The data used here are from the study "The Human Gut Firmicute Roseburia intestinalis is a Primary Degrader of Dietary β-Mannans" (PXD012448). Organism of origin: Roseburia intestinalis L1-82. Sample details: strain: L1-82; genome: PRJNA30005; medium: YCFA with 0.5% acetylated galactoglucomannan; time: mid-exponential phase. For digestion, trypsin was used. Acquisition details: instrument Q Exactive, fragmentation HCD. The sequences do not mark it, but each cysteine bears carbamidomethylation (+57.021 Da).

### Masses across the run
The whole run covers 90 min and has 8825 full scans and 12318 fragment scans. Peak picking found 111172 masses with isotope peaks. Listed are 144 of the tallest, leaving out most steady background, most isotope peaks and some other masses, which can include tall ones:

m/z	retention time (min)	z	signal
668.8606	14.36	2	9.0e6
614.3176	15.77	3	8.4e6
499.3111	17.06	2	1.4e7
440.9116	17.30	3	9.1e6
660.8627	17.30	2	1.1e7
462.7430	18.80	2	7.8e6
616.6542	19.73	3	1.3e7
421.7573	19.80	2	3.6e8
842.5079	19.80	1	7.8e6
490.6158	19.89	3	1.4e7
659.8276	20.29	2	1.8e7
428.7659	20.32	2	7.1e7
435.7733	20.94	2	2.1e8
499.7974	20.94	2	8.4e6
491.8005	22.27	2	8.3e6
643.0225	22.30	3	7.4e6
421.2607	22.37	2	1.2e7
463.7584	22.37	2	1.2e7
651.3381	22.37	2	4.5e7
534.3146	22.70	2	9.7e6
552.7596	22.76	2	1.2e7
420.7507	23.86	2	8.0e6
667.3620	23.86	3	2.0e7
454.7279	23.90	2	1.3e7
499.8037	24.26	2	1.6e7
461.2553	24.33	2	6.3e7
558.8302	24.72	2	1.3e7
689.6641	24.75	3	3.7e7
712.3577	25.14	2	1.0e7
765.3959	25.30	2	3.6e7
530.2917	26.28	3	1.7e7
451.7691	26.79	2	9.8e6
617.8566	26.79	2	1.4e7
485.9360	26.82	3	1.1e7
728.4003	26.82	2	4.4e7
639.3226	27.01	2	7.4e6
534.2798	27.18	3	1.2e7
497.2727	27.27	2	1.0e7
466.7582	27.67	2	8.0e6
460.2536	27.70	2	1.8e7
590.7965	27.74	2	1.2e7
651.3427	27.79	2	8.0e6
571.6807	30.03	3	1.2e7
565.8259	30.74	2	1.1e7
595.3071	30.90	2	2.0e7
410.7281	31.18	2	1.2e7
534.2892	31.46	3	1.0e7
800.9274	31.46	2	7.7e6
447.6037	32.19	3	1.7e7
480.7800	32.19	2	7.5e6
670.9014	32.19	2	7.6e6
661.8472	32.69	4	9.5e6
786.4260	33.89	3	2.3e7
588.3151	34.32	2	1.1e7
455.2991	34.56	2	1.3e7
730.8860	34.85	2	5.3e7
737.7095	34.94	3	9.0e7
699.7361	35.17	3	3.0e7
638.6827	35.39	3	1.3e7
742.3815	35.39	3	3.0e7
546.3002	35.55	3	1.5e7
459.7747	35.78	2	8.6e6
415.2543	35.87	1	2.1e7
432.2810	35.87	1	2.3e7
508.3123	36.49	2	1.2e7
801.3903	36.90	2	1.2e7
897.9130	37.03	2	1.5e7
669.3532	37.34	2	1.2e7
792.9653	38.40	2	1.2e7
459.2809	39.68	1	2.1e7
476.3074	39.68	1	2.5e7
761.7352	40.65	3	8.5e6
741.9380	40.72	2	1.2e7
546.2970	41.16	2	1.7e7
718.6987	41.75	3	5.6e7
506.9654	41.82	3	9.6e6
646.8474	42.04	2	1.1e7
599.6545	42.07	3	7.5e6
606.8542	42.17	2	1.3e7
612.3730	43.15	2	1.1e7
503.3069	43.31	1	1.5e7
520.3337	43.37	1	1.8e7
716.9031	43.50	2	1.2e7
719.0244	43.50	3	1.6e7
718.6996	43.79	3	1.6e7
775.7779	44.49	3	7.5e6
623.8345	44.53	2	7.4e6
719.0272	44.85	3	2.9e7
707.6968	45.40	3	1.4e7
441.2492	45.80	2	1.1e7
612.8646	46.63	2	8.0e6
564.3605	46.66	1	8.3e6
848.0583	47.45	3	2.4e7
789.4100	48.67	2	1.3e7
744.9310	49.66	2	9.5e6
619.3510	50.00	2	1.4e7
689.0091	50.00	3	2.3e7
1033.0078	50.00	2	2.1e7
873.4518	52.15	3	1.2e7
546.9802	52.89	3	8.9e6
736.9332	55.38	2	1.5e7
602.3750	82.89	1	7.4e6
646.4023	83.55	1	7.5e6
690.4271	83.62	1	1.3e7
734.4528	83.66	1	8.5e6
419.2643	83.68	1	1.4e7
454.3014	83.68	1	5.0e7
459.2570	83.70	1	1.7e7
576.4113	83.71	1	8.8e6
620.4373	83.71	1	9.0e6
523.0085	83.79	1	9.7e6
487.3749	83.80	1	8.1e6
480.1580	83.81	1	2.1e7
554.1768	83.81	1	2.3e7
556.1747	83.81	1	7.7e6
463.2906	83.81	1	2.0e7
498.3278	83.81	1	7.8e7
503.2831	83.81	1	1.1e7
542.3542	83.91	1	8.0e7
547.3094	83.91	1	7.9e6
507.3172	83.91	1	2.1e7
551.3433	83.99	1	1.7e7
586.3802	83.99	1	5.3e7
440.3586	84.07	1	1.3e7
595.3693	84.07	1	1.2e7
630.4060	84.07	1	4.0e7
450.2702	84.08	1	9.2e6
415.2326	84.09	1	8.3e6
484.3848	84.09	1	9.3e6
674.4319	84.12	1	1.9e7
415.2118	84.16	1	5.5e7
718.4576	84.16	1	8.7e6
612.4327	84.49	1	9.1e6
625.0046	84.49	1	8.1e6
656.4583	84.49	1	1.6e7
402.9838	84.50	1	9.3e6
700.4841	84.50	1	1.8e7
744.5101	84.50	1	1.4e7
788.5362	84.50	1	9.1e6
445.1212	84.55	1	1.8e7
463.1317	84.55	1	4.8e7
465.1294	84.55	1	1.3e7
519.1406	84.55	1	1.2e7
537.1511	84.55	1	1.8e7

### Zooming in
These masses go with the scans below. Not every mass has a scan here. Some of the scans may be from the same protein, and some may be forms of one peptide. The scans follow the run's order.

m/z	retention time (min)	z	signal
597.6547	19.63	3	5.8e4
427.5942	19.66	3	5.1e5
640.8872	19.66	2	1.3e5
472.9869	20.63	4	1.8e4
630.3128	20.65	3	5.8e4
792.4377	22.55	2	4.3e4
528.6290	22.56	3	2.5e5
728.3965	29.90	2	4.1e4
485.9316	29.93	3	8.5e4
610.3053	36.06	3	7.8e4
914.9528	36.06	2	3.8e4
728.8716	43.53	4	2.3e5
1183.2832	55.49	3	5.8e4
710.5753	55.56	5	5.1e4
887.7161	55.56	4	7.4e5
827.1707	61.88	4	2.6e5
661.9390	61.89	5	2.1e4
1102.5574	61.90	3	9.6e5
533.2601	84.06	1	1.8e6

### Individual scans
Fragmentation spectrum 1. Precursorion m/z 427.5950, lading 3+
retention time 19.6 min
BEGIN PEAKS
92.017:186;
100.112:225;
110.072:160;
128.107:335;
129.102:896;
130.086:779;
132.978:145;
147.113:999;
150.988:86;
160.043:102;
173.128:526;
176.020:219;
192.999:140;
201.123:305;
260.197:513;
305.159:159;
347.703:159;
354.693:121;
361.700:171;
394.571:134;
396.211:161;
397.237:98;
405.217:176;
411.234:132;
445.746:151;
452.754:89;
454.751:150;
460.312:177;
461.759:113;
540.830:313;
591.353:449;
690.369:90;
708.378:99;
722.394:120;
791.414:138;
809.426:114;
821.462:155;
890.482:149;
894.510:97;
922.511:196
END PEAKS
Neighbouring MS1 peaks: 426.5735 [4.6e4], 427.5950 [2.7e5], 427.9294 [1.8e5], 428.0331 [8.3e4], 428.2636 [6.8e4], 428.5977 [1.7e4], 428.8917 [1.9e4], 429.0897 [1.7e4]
Peptide call: VTHRDLVSILK, high, 99%
Peak assignments:
BEGIN PEAKS
92.017:186 unknown;
100.112:225 unknown;
110.072:160 imm(H);
128.107:335 unknown;
129.102:896 y1-H2O;
130.086:779 y1-NH3;
132.978:145 unknown;
147.113:999 y1;
150.988:86 unknown;
160.043:102 unknown;
173.128:526 a2;
176.020:219 unknown;
192.999:140 unknown;
201.123:305 b2;
260.197:513 y2;
305.159:159 b5++;
347.703:159 unknown;
354.693:121 unknown;
361.700:171 b6++;
394.571:134 y10+++;
396.211:161 unknown;
397.237:98 unknown;
405.217:176 unknown;
411.234:132 b7++;
445.746:151 b8-H2O++;
452.754:89 unknown;
454.751:150 b8++;
460.312:177 y4;
461.759:113 unknown;
540.830:313 y9++;
591.353:449 y10++;
690.369:90 unknown;
708.378:99 unknown;
722.394:120 b6;
791.414:138 unknown;
809.426:114 unknown;
821.462:155 b7;
890.482:149 b8-H2O;
894.510:97 unknown;
922.511:196 unknown
END PEAKS

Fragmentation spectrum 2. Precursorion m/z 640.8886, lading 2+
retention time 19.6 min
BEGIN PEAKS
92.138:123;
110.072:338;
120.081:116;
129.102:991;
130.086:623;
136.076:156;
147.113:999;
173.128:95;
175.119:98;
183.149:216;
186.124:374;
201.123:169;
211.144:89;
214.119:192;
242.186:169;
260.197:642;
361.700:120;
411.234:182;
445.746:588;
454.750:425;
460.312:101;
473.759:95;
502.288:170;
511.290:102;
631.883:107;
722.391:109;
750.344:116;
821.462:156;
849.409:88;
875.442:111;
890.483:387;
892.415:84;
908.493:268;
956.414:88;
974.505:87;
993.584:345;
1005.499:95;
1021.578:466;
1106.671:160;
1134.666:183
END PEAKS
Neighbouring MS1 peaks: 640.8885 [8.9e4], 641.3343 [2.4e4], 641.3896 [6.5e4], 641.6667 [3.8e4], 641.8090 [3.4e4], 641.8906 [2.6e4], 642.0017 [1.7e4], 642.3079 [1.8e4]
Same neutral mass as scan 1, in a different charge state and at about the same time. The peaks in common include that scan's b6, b6++, b7, b7++, b8++, y1, y2 and y4.
Peptide call: VTHRDLVSILK, high, 99%
Peak assignments:
BEGIN PEAKS
92.138:123 unknown;
110.072:338 imm(H);
120.081:116 unknown;
129.102:991 y1-H2O;
130.086:623 y1-NH3;
136.076:156 unknown;
147.113:999 y1;
173.128:95 a2;
175.119:98 unknown;
183.149:216 unknown;
186.124:374 unknown;
201.123:169 b2;
211.144:89 unknown;
214.119:192 unknown;
242.186:169 y2-H2O;
260.197:642 y2;
361.700:120 b6++;
411.234:182 b7++;
445.746:588 b8-H2O++;
454.750:425 b8++;
460.312:101 y4;
473.759:95 unknown;
502.288:170 b9-H2O++;
511.290:102 b9++;
631.883:107 parent-H2O++;
722.391:109 b6;
750.344:116 unknown;
821.462:156 b7;
849.409:88 unknown;
875.442:111 unknown;
890.483:387 b8-H2O;
892.415:84 unknown;
908.493:268 b8;
956.414:88 unknown;
974.505:87 unknown;
993.584:345 a9;
1005.499:95 unknown;
1021.578:466 b9;
1106.671:160 a10;
1134.666:183 b10
END PEAKS

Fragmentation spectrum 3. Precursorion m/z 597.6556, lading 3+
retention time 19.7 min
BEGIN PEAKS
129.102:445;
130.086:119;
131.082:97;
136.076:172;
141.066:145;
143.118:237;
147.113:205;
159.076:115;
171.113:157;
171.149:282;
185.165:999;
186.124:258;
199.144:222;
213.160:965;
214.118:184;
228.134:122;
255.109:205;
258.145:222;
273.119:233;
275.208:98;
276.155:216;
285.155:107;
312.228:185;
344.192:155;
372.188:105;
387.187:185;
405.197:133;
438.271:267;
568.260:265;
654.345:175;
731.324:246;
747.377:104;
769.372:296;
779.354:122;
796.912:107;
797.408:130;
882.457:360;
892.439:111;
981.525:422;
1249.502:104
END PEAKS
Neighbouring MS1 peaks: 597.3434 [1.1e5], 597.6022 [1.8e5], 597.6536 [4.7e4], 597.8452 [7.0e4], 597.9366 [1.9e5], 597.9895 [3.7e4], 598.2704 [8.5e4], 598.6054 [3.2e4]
Peptide call: VVVTTGVDKIDATSTER, fairly high, 90%
Peak assignments:
BEGIN PEAKS
129.102:445 unknown;
130.086:119 unknown;
131.082:97 unknown;
136.076:172 unknown;
141.066:145 unknown;
143.118:237 unknown;
147.113:205 unknown;
159.076:115 unknown;
171.113:157 unknown;
171.149:282 a2;
185.165:999 unknown;
186.124:258 unknown;
199.144:222 b2;
213.160:965 unknown;
214.118:184 unknown;
228.134:122 unknown;
255.109:205 unknown;
258.145:222 unknown;
273.119:233 unknown;
275.208:98 unknown;
276.155:216 unknown;
285.155:107 unknown;
312.228:185 unknown;
344.192:155 unknown;
372.188:105 unknown;
387.187:185 unknown;
405.197:133 unknown;
438.271:267 unknown;
568.260:265 unknown;
654.345:175 unknown;
731.324:246 unknown;
747.377:104 y14++;
769.372:296 unknown;
779.354:122 y7;
796.912:107 y15++;
797.408:130 y15++ M+1;
882.457:360 unknown;
892.439:111 y8;
981.525:422 unknown;
1249.502:104 unknown
END PEAKS
Apparently also in the isolation window: VLVLDTDYKK (2+, m/z 597.34): y1 147.11, b2 213.16, y2 275.21, b3 312.23, y3 438.27, y5 654.35, y6 769.37, y7 882.46, y8 981.53

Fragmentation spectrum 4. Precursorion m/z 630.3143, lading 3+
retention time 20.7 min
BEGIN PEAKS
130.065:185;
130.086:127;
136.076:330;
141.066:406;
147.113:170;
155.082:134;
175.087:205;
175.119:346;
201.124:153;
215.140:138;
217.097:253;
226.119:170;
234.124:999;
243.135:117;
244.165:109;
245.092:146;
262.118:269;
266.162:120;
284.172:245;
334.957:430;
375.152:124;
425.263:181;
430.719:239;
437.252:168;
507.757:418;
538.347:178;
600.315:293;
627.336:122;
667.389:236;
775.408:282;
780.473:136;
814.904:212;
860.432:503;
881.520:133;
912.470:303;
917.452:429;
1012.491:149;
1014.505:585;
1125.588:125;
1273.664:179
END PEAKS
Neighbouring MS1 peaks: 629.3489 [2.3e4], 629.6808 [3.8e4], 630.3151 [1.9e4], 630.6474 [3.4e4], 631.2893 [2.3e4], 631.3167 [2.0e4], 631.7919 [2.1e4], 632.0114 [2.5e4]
Peptide call: NFSTGEVEIHGSALYHK, fairly high, 90%
Peak assignments:
BEGIN PEAKS
130.065:185 unknown;
130.086:127 y1-NH3;
136.076:330 imm(Y);
141.066:406 unknown;
147.113:170 y1;
155.082:134 unknown;
175.087:205 unknown;
175.119:346 unknown;
201.124:153 unknown;
215.140:138 unknown;
217.097:253 unknown;
226.119:170 unknown;
234.124:999 a2;
243.135:117 unknown;
244.165:109 unknown;
245.092:146 b2-NH3;
262.118:269 b2;
266.162:120 y2-H2O;
284.172:245 y2;
334.957:430 unknown;
375.152:124 int. STGE;
425.263:181 unknown;
430.719:239 unknown;
437.252:168 unknown;
507.757:418 unknown;
538.347:178 unknown;
600.315:293 unknown;
627.336:122 y11++;
667.389:236 unknown;
775.408:282 y7;
780.473:136 unknown;
814.904:212 unknown;
860.432:503 unknown;
881.520:133 unknown;
912.470:303 y8;
917.452:429 unknown;
1012.491:149 unknown;
1014.505:585 unknown;
1125.588:125 unknown;
1273.664:179 unknown
END PEAKS

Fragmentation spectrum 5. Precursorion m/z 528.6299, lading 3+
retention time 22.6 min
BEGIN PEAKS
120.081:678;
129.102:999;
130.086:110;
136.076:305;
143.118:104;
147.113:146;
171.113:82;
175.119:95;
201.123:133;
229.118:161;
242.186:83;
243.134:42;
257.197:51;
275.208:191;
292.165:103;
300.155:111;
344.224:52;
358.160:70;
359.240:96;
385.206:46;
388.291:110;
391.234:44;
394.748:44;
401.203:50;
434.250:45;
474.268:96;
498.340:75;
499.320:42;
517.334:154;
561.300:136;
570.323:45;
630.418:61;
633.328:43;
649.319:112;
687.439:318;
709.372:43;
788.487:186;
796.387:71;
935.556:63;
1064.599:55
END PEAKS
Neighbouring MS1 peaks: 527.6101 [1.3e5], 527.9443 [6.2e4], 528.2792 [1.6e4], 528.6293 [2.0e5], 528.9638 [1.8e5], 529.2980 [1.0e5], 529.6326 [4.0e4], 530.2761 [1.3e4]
Peptide call: YKVEEFTGLEIKK, high, 99%
Peak assignments:
BEGIN PEAKS
120.081:678 imm(F);
129.102:999 y1-H2O;
130.086:110 y1-NH3;
136.076:305 imm(Y);
143.118:104 int. GL-CO;
147.113:146 y1;
171.113:82 int. GL;
175.119:95 unknown;
201.123:133 int. VE-CO;
229.118:161 int. VE;
242.186:83 int. IK;
243.134:42 int. LE;
257.197:51 y2-H2O;
275.208:191 y2;
292.165:103 b2;
300.155:111 int. GLE;
344.224:52 y6++;
358.160:70 int. VEE;
359.240:96 unknown;
385.206:46 unknown;
388.291:110 y3;
391.234:44 b3;
394.748:44 y7++;
401.203:50 int. TGLE;
434.250:45 unknown;
474.268:96 unknown;
498.340:75 unknown;
499.320:42 y4-H2O;
517.334:154 y4;
561.300:136 unknown;
570.323:45 unknown;
630.418:61 y5;
633.328:43 unknown;
649.319:112 b5;
687.439:318 y6;
709.372:43 unknown;
788.487:186 y7;
796.387:71 b6;
935.556:63 y8;
1064.599:55 y9
END PEAKS
Apparently also in the isolation window: KAAEGLTSNFSDIAR (3+, m/z 527.27): y1 175.12, y3 359.24, y4 474.27, y5 561.30, b6 570.32

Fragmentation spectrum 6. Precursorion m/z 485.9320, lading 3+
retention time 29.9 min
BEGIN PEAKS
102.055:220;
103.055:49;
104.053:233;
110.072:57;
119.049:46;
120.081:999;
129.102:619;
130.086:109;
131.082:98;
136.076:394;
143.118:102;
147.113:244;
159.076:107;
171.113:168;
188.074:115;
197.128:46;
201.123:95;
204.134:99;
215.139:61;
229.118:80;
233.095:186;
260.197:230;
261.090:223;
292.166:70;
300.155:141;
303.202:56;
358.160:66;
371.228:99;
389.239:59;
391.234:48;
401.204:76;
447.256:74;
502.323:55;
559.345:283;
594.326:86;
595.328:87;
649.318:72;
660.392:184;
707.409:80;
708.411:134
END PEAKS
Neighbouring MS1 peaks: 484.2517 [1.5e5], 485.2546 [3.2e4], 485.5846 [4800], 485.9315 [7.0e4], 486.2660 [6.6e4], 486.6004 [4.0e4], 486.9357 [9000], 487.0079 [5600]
Compared with scan 5, the neutral mass is about 128.09 Da lighter. The peaks in common include scan 5's b2, b3, b5 and y1. Shifted by that mass: that scan's y3 to 260.20 (y2 here), y4 to 389.24 (y3 here), y5 to 502.32 (y4 here), y6 to 559.35 (y5 here), y7 to 660.39 (y6 here).
Peptide call: YKVEEFTGLEIK, high, 99%
Peak assignments:
BEGIN PEAKS
102.055:220 imm(E);
103.055:49 unknown;
104.053:233 unknown;
110.072:57 unknown;
119.049:46 unknown;
120.081:999 imm(F);
129.102:619 y1-H2O;
130.086:109 y1-NH3;
131.082:98 int. TG-CO;
136.076:394 imm(Y);
143.118:102 int. GL-CO;
147.113:244 y1;
159.076:107 int. TG;
171.113:168 int. GL;
188.074:115 unknown;
197.128:46 unknown;
201.123:95 int. VE-CO;
204.134:99 unknown;
215.139:61 unknown;
229.118:80 int. VE;
233.095:186 unknown;
260.197:230 y2;
261.090:223 unknown;
292.166:70 b2;
300.155:141 int. GLE;
303.202:56 unknown;
358.160:66 int. VEE;
371.228:99 y3-H2O;
389.239:59 y3;
391.234:48 b3;
401.204:76 int. TGLE;
447.256:74 unknown;
502.323:55 y4;
559.345:283 y5;
594.326:86 unknown;
595.328:87 unknown;
649.318:72 b5;
660.392:184 y6;
707.409:80 unknown;
708.411:134 unknown
END PEAKS

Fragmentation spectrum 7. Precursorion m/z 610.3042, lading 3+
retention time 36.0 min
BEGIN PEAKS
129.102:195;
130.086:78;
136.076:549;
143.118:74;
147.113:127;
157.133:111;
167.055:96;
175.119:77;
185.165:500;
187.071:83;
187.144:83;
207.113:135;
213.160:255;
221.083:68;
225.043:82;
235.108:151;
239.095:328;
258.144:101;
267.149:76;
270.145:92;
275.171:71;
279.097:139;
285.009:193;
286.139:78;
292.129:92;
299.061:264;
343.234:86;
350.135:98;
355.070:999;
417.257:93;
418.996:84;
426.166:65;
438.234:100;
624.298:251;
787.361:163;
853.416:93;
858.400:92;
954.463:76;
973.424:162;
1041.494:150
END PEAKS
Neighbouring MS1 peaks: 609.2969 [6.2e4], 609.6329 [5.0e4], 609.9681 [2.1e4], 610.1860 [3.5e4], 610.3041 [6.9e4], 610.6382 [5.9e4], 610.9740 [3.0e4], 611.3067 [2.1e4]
Peptide call: IVTSVADAVDAYGEYQK, high, 99%
Peak assignments:
BEGIN PEAKS
129.102:195 y1-H2O;
130.086:78 y1-NH3;
136.076:549 imm(Y);
143.118:74 unknown;
147.113:127 y1;
157.133:111 unknown;
167.055:96 unknown;
175.119:77 unknown;
185.165:500 a2;
187.071:83 unknown;
187.144:83 unknown;
207.113:135 unknown;
213.160:255 b2;
221.083:68 unknown;
225.043:82 unknown;
235.108:151 unknown;
239.095:328 unknown;
258.144:101 y2-NH3;
267.149:76 unknown;
270.145:92 unknown;
275.171:71 y2;
279.097:139 unknown;
285.009:193 unknown;
286.139:78 int. VAD;
292.129:92 int. AYG;
299.061:264 unknown;
343.234:86 unknown;
350.135:98 int. DAY;
355.070:999 unknown;
417.257:93 unknown;
418.996:84 unknown;
426.166:65 unknown;
438.234:100 y3;
624.298:251 y5;
787.361:163 y6;
853.416:93 unknown;
858.400:92 y7;
954.463:76 unknown;
973.424:162 y8;
1041.494:150 unknown
END PEAKS

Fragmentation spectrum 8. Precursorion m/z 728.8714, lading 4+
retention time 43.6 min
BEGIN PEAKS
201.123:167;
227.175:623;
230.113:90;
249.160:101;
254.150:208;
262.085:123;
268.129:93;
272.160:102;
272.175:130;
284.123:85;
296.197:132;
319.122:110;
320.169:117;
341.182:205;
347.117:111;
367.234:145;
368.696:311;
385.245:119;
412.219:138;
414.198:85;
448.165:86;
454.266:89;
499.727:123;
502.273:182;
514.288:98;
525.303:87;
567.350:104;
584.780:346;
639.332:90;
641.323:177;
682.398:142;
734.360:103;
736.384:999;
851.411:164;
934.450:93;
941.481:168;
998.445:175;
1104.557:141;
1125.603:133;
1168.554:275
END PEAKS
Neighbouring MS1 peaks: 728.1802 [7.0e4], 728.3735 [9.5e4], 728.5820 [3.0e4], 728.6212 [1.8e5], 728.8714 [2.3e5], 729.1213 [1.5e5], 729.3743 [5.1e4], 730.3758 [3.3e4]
Peptide call: IVISASISPSTQTCWIGIM[Oxidation]DPHNNVR, fairly high, 90%
Peak assignments:
BEGIN PEAKS
201.123:167 int. IS;
227.175:623 unknown;
230.113:90 int. TQ;
249.160:101 unknown;
254.150:208 int. ISA-H2O;
262.085:123 int. TC;
268.129:93 unknown;
272.160:102 int. ISA;
272.175:130 unknown;
284.123:85 unknown;
296.197:132 unknown;
319.122:110 int. CW-CO;
320.169:117 y5++;
341.182:205 unknown;
347.117:111 int. CW;
367.234:145 unknown;
368.696:311 y6++;
385.245:119 unknown;
412.219:138 unknown;
414.198:85 int. PSTQ;
448.165:86 int. TCW;
454.266:89 unknown;
499.727:123 y8++;
502.273:182 y4;
514.288:98 unknown;
525.303:87 unknown;
567.350:104 unknown;
584.780:346 y10++;
639.332:90 y5;
641.323:177 y11++;
682.398:142 unknown;
734.360:103 y12++;
736.384:999 y6;
851.411:164 y7;
934.450:93 y8-CH4SO;
941.481:168 unknown;
998.445:175 y8;
1104.557:141 y10-CH4SO;
1125.603:133 unknown;
1168.554:275 y10
END PEAKS

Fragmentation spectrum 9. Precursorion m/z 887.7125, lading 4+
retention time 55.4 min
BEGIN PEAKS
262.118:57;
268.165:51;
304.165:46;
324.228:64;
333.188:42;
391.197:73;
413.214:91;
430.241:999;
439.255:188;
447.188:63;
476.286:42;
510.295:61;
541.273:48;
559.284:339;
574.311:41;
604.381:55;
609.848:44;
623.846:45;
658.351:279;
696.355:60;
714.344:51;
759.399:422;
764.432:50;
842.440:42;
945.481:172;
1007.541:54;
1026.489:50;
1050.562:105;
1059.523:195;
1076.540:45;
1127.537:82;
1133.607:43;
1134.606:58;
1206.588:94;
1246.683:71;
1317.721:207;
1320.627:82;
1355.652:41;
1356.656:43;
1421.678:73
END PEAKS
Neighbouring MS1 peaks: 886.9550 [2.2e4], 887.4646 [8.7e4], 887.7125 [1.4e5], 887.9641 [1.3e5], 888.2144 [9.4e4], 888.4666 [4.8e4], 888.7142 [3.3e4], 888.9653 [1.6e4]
Peptide call: IKYAKPDFSPVAPLLDAGELTNFNWTVEPGTR with an M+1 precursor, high, 98%
Peak assignments:
BEGIN PEAKS
262.118:57 int. NF;
268.165:51 int. PVA;
304.165:46 unknown;
324.228:64 int. PLL;
333.188:42 y3;
391.197:73 unknown;
413.214:91 y4-NH3;
430.241:999 y4;
439.255:188 int. PLLD;
447.188:63 int. PDFS;
476.286:42 b4;
510.295:61 int. PLLDA;
541.273:48 y5-H2O;
559.284:339 y5;
574.311:41 b10++;
604.381:55 b5;
609.848:44 unknown;
623.846:45 b11++;
658.351:279 y6;
696.355:60 unknown;
714.344:51 unknown;
759.399:422 y7;
764.432:50 b14++;
842.440:42 unknown;
945.481:172 y8;
1007.541:54 unknown;
1026.489:50 unknown;
1050.562:105 b9;
1059.523:195 y9;
1076.540:45 unknown;
1127.537:82 unknown;
1133.607:43 unknown;
1134.606:58 unknown;
1206.588:94 y10;
1246.683:71 b11;
1317.721:207 b12;
1320.627:82 y11;
1355.652:41 unknown;
1356.656:43 unknown;
1421.678:73 y12
END PEAKS

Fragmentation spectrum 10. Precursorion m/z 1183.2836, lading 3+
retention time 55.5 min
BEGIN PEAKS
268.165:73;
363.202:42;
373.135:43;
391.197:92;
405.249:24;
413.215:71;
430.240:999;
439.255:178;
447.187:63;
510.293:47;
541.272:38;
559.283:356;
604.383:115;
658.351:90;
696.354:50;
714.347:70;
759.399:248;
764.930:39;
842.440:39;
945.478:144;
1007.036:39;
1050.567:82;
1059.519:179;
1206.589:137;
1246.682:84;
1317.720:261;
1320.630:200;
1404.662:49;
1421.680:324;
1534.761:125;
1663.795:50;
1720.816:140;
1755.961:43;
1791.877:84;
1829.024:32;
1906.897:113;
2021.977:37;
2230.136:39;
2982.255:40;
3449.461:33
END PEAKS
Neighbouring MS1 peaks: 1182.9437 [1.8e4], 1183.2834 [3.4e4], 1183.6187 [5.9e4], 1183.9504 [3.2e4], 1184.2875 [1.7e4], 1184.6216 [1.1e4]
Peptide call: IKYAKPDFSPVAPLLDAGELTNFNWTVEPGTR with an M+1 precursor, high, 99%
Peak assignments:
BEGIN PEAKS
268.165:73 int. PVA;
363.202:42 int. KYA;
373.135:43 int. DAGE;
391.197:92 unknown;
405.249:24 b3;
413.215:71 y4-NH3;
430.240:999 y4;
439.255:178 int. PLLD;
447.187:63 int. PDFS;
510.293:47 int. PLLDA;
541.272:38 y5-H2O;
559.283:356 y5;
604.383:115 b5;
658.351:90 y6;
696.354:50 unknown;
714.347:70 unknown;
759.399:248 y7;
764.930:39 unknown;
842.440:39 unknown;
945.478:144 y8;
1007.036:39 b19++;
1050.567:82 b9;
1059.519:179 y9;
1206.589:137 y10;
1246.682:84 b11;
1317.720:261 b12;
1320.630:200 y11;
1404.662:49 y12-NH3;
1421.680:324 y12;
1534.761:125 y13;
1663.795:50 y14;
1720.816:140 y15;
1755.961:43 b16;
1791.877:84 y16;
1829.024:32 unknown;
1906.897:113 y17;
2021.977:37 unknown;
2230.136:39 unknown;
2982.255:40 unknown;
3449.461:33 unknown
END PEAKS

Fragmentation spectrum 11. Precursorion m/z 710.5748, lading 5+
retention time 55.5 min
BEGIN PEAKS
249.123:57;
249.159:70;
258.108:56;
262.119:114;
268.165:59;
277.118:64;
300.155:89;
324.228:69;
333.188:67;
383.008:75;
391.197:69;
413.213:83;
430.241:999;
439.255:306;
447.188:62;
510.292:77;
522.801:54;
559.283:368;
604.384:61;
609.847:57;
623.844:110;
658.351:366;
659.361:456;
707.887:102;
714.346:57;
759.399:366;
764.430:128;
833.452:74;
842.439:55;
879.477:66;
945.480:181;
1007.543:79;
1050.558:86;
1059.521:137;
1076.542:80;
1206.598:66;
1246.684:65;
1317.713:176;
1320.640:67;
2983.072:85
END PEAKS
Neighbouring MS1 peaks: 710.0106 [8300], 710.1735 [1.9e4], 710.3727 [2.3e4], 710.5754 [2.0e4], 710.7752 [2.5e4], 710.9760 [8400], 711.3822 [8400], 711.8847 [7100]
Peptide call: IKYAKPDFSPVAPLLDAGELTNFNWTVEPGTR with an M+2 precursor, fairly high, 90%
Peak assignments:
BEGIN PEAKS
249.123:57 unknown;
249.159:70 unknown;
258.108:56 int. AGE;
262.119:114 int. NF;
268.165:59 int. PVA;
277.118:64 unknown;
300.155:89 int. LDA;
324.228:69 int. PLL;
333.188:67 y3;
383.008:75 unknown;
391.197:69 unknown;
413.213:83 y4-NH3;
430.241:999 y4;
439.255:306 int. PLLD;
447.188:62 int. PDFS;
510.292:77 int. PLLDA;
522.801:54 unknown;
559.283:368 y5;
604.384:61 b5;
609.847:57 unknown;
623.844:110 b11++;
658.351:366 y6;
659.361:456 b12++;
707.887:102 b13++;
714.346:57 unknown;
759.399:366 y7;
764.430:128 b14++;
833.452:74 unknown;
842.439:55 unknown;
879.477:66 unknown;
945.480:181 y8;
1007.543:79 unknown;
1050.558:86 b9;
1059.521:137 y9;
1076.542:80 unknown;
1206.598:66 y10;
1246.684:65 b11;
1317.713:176 b12;
1320.640:67 y11;
2983.072:85 unknown
END PEAKS

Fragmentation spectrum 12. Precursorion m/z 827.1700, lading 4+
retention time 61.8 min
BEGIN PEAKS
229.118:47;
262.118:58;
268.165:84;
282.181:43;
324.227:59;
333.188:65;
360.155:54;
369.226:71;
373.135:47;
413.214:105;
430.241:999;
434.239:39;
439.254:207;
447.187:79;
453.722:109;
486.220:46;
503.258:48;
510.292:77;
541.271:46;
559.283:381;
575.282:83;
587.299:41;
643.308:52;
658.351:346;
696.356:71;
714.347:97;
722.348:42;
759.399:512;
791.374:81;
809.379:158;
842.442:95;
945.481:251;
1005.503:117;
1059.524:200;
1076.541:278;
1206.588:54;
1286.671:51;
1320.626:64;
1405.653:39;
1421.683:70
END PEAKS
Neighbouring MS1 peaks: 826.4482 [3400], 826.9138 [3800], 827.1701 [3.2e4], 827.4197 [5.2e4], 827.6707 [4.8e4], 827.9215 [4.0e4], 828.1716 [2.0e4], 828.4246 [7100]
Peptide call: YAKPDFSPVAPLLDAGELTNFNWTVEPGTR, high, 99%
Peak assignments:
BEGIN PEAKS
229.118:47 int. LD;
262.118:58 int. NF;
268.165:84 int. PVA;
282.181:43 int. APL;
324.227:59 int. PLL;
333.188:65 y3;
360.155:54 int. PDF;
369.226:71 unknown;
373.135:47 int. DAGE;
413.214:105 y4-NH3;
430.241:999 y4;
434.239:39 unknown;
439.254:207 int. PLLD;
447.187:79 int. PDFS;
453.722:109 b8++;
486.220:46 unknown;
503.258:48 b9++;
510.292:77 int. PLLDA;
541.271:46 y5-H2O;
559.283:381 y5;
575.282:83 b5;
587.299:41 b11++;
643.308:52 int. PDFSPV;
658.351:346 y6;
696.356:71 unknown;
714.347:97 unknown;
722.348:42 b6;
759.399:512 y7;
791.374:81 b7-H2O;
809.379:158 b7;
842.442:95 unknown;
945.481:251 y8;
1005.503:117 b9;
1059.524:200 y9;
1076.541:278 b10;
1206.588:54 y10;
1286.671:51 b12;
1320.626:64 y11;
1405.653:39 unknown;
1421.683:70 y12
END PEAKS

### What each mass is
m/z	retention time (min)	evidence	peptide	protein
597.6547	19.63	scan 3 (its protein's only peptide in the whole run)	VVVTTGVDKIDATSTER	Cell agglutination protein Mam3 (C7GHS9) (rests on one peptide)
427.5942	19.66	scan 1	VTHRDLVSILK	Ribose/Galactose Isomerase (C7G7K4)
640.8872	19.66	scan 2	VTHRDLVSILK	Ribose/Galactose Isomerase (C7G7K4)
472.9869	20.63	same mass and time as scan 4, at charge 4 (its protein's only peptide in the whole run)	NFSTGEVEIHGSALYHK	Cellobiose phosphorylase (A0AAQ2UCK0) (rests on one peptide)
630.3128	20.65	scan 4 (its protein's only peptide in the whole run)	NFSTGEVEIHGSALYHK	Cellobiose phosphorylase (A0AAQ2UCK0) (rests on one peptide)
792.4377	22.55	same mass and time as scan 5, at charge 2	YKVEEFTGLEIKK	Asp23/Gls24 family envelope stress response protein (C7G7M5)
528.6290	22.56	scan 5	YKVEEFTGLEIKK	Asp23/Gls24 family envelope stress response protein (C7G7M5)
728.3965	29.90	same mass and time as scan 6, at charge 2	YKVEEFTGLEIK	Asp23/Gls24 family envelope stress response protein (C7G7M5)
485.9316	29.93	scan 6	YKVEEFTGLEIK	Asp23/Gls24 family envelope stress response protein (C7G7M5)
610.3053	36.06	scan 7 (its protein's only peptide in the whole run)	IVTSVADAVDAYGEYQK	Mannitol dehydrogenase domain protein (C7G7K8) (rests on one peptide)
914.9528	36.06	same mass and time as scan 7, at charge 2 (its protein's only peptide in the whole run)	IVTSVADAVDAYGEYQK	Mannitol dehydrogenase domain protein (C7G7K8) (rests on one peptide)
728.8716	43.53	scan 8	IVISASISPSTQTCWIGIM[Oxidation]DPHNNVR	a variant or close relative of Peptidase, M56 family (C7G782)
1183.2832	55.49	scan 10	IKYAKPDFSPVAPLLDAGELTNFNWTVEPGTR with an M+1 precursor	Peptidase, M56 family (C7G782)
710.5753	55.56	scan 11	IKYAKPDFSPVAPLLDAGELTNFNWTVEPGTR with an M+2 precursor	Peptidase, M56 family (C7G782)
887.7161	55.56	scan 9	IKYAKPDFSPVAPLLDAGELTNFNWTVEPGTR with an M+1 precursor	Peptidase, M56 family (C7G782)
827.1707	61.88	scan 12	YAKPDFSPVAPLLDAGELTNFNWTVEPGTR	Peptidase, M56 family (C7G782)
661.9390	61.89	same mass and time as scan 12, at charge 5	YAKPDFSPVAPLLDAGELTNFNWTVEPGTR	Peptidase, M56 family (C7G782)
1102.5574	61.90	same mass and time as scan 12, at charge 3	YAKPDFSPVAPLLDAGELTNFNWTVEPGTR	Peptidase, M56 family (C7G782)
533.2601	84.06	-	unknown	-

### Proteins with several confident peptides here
- Scans 5 and 6: 2 peptides of Asp23/Gls24 family envelope stress response protein (ROSINTL182_05899, C7G7M5). These scans cover residues 104-116 of its 128 residues.
- Scans 8, 9, 10, 11 and 12: 3 peptides of Peptidase, M56 family (RIL182_03227, C7G782) or of its close relatives.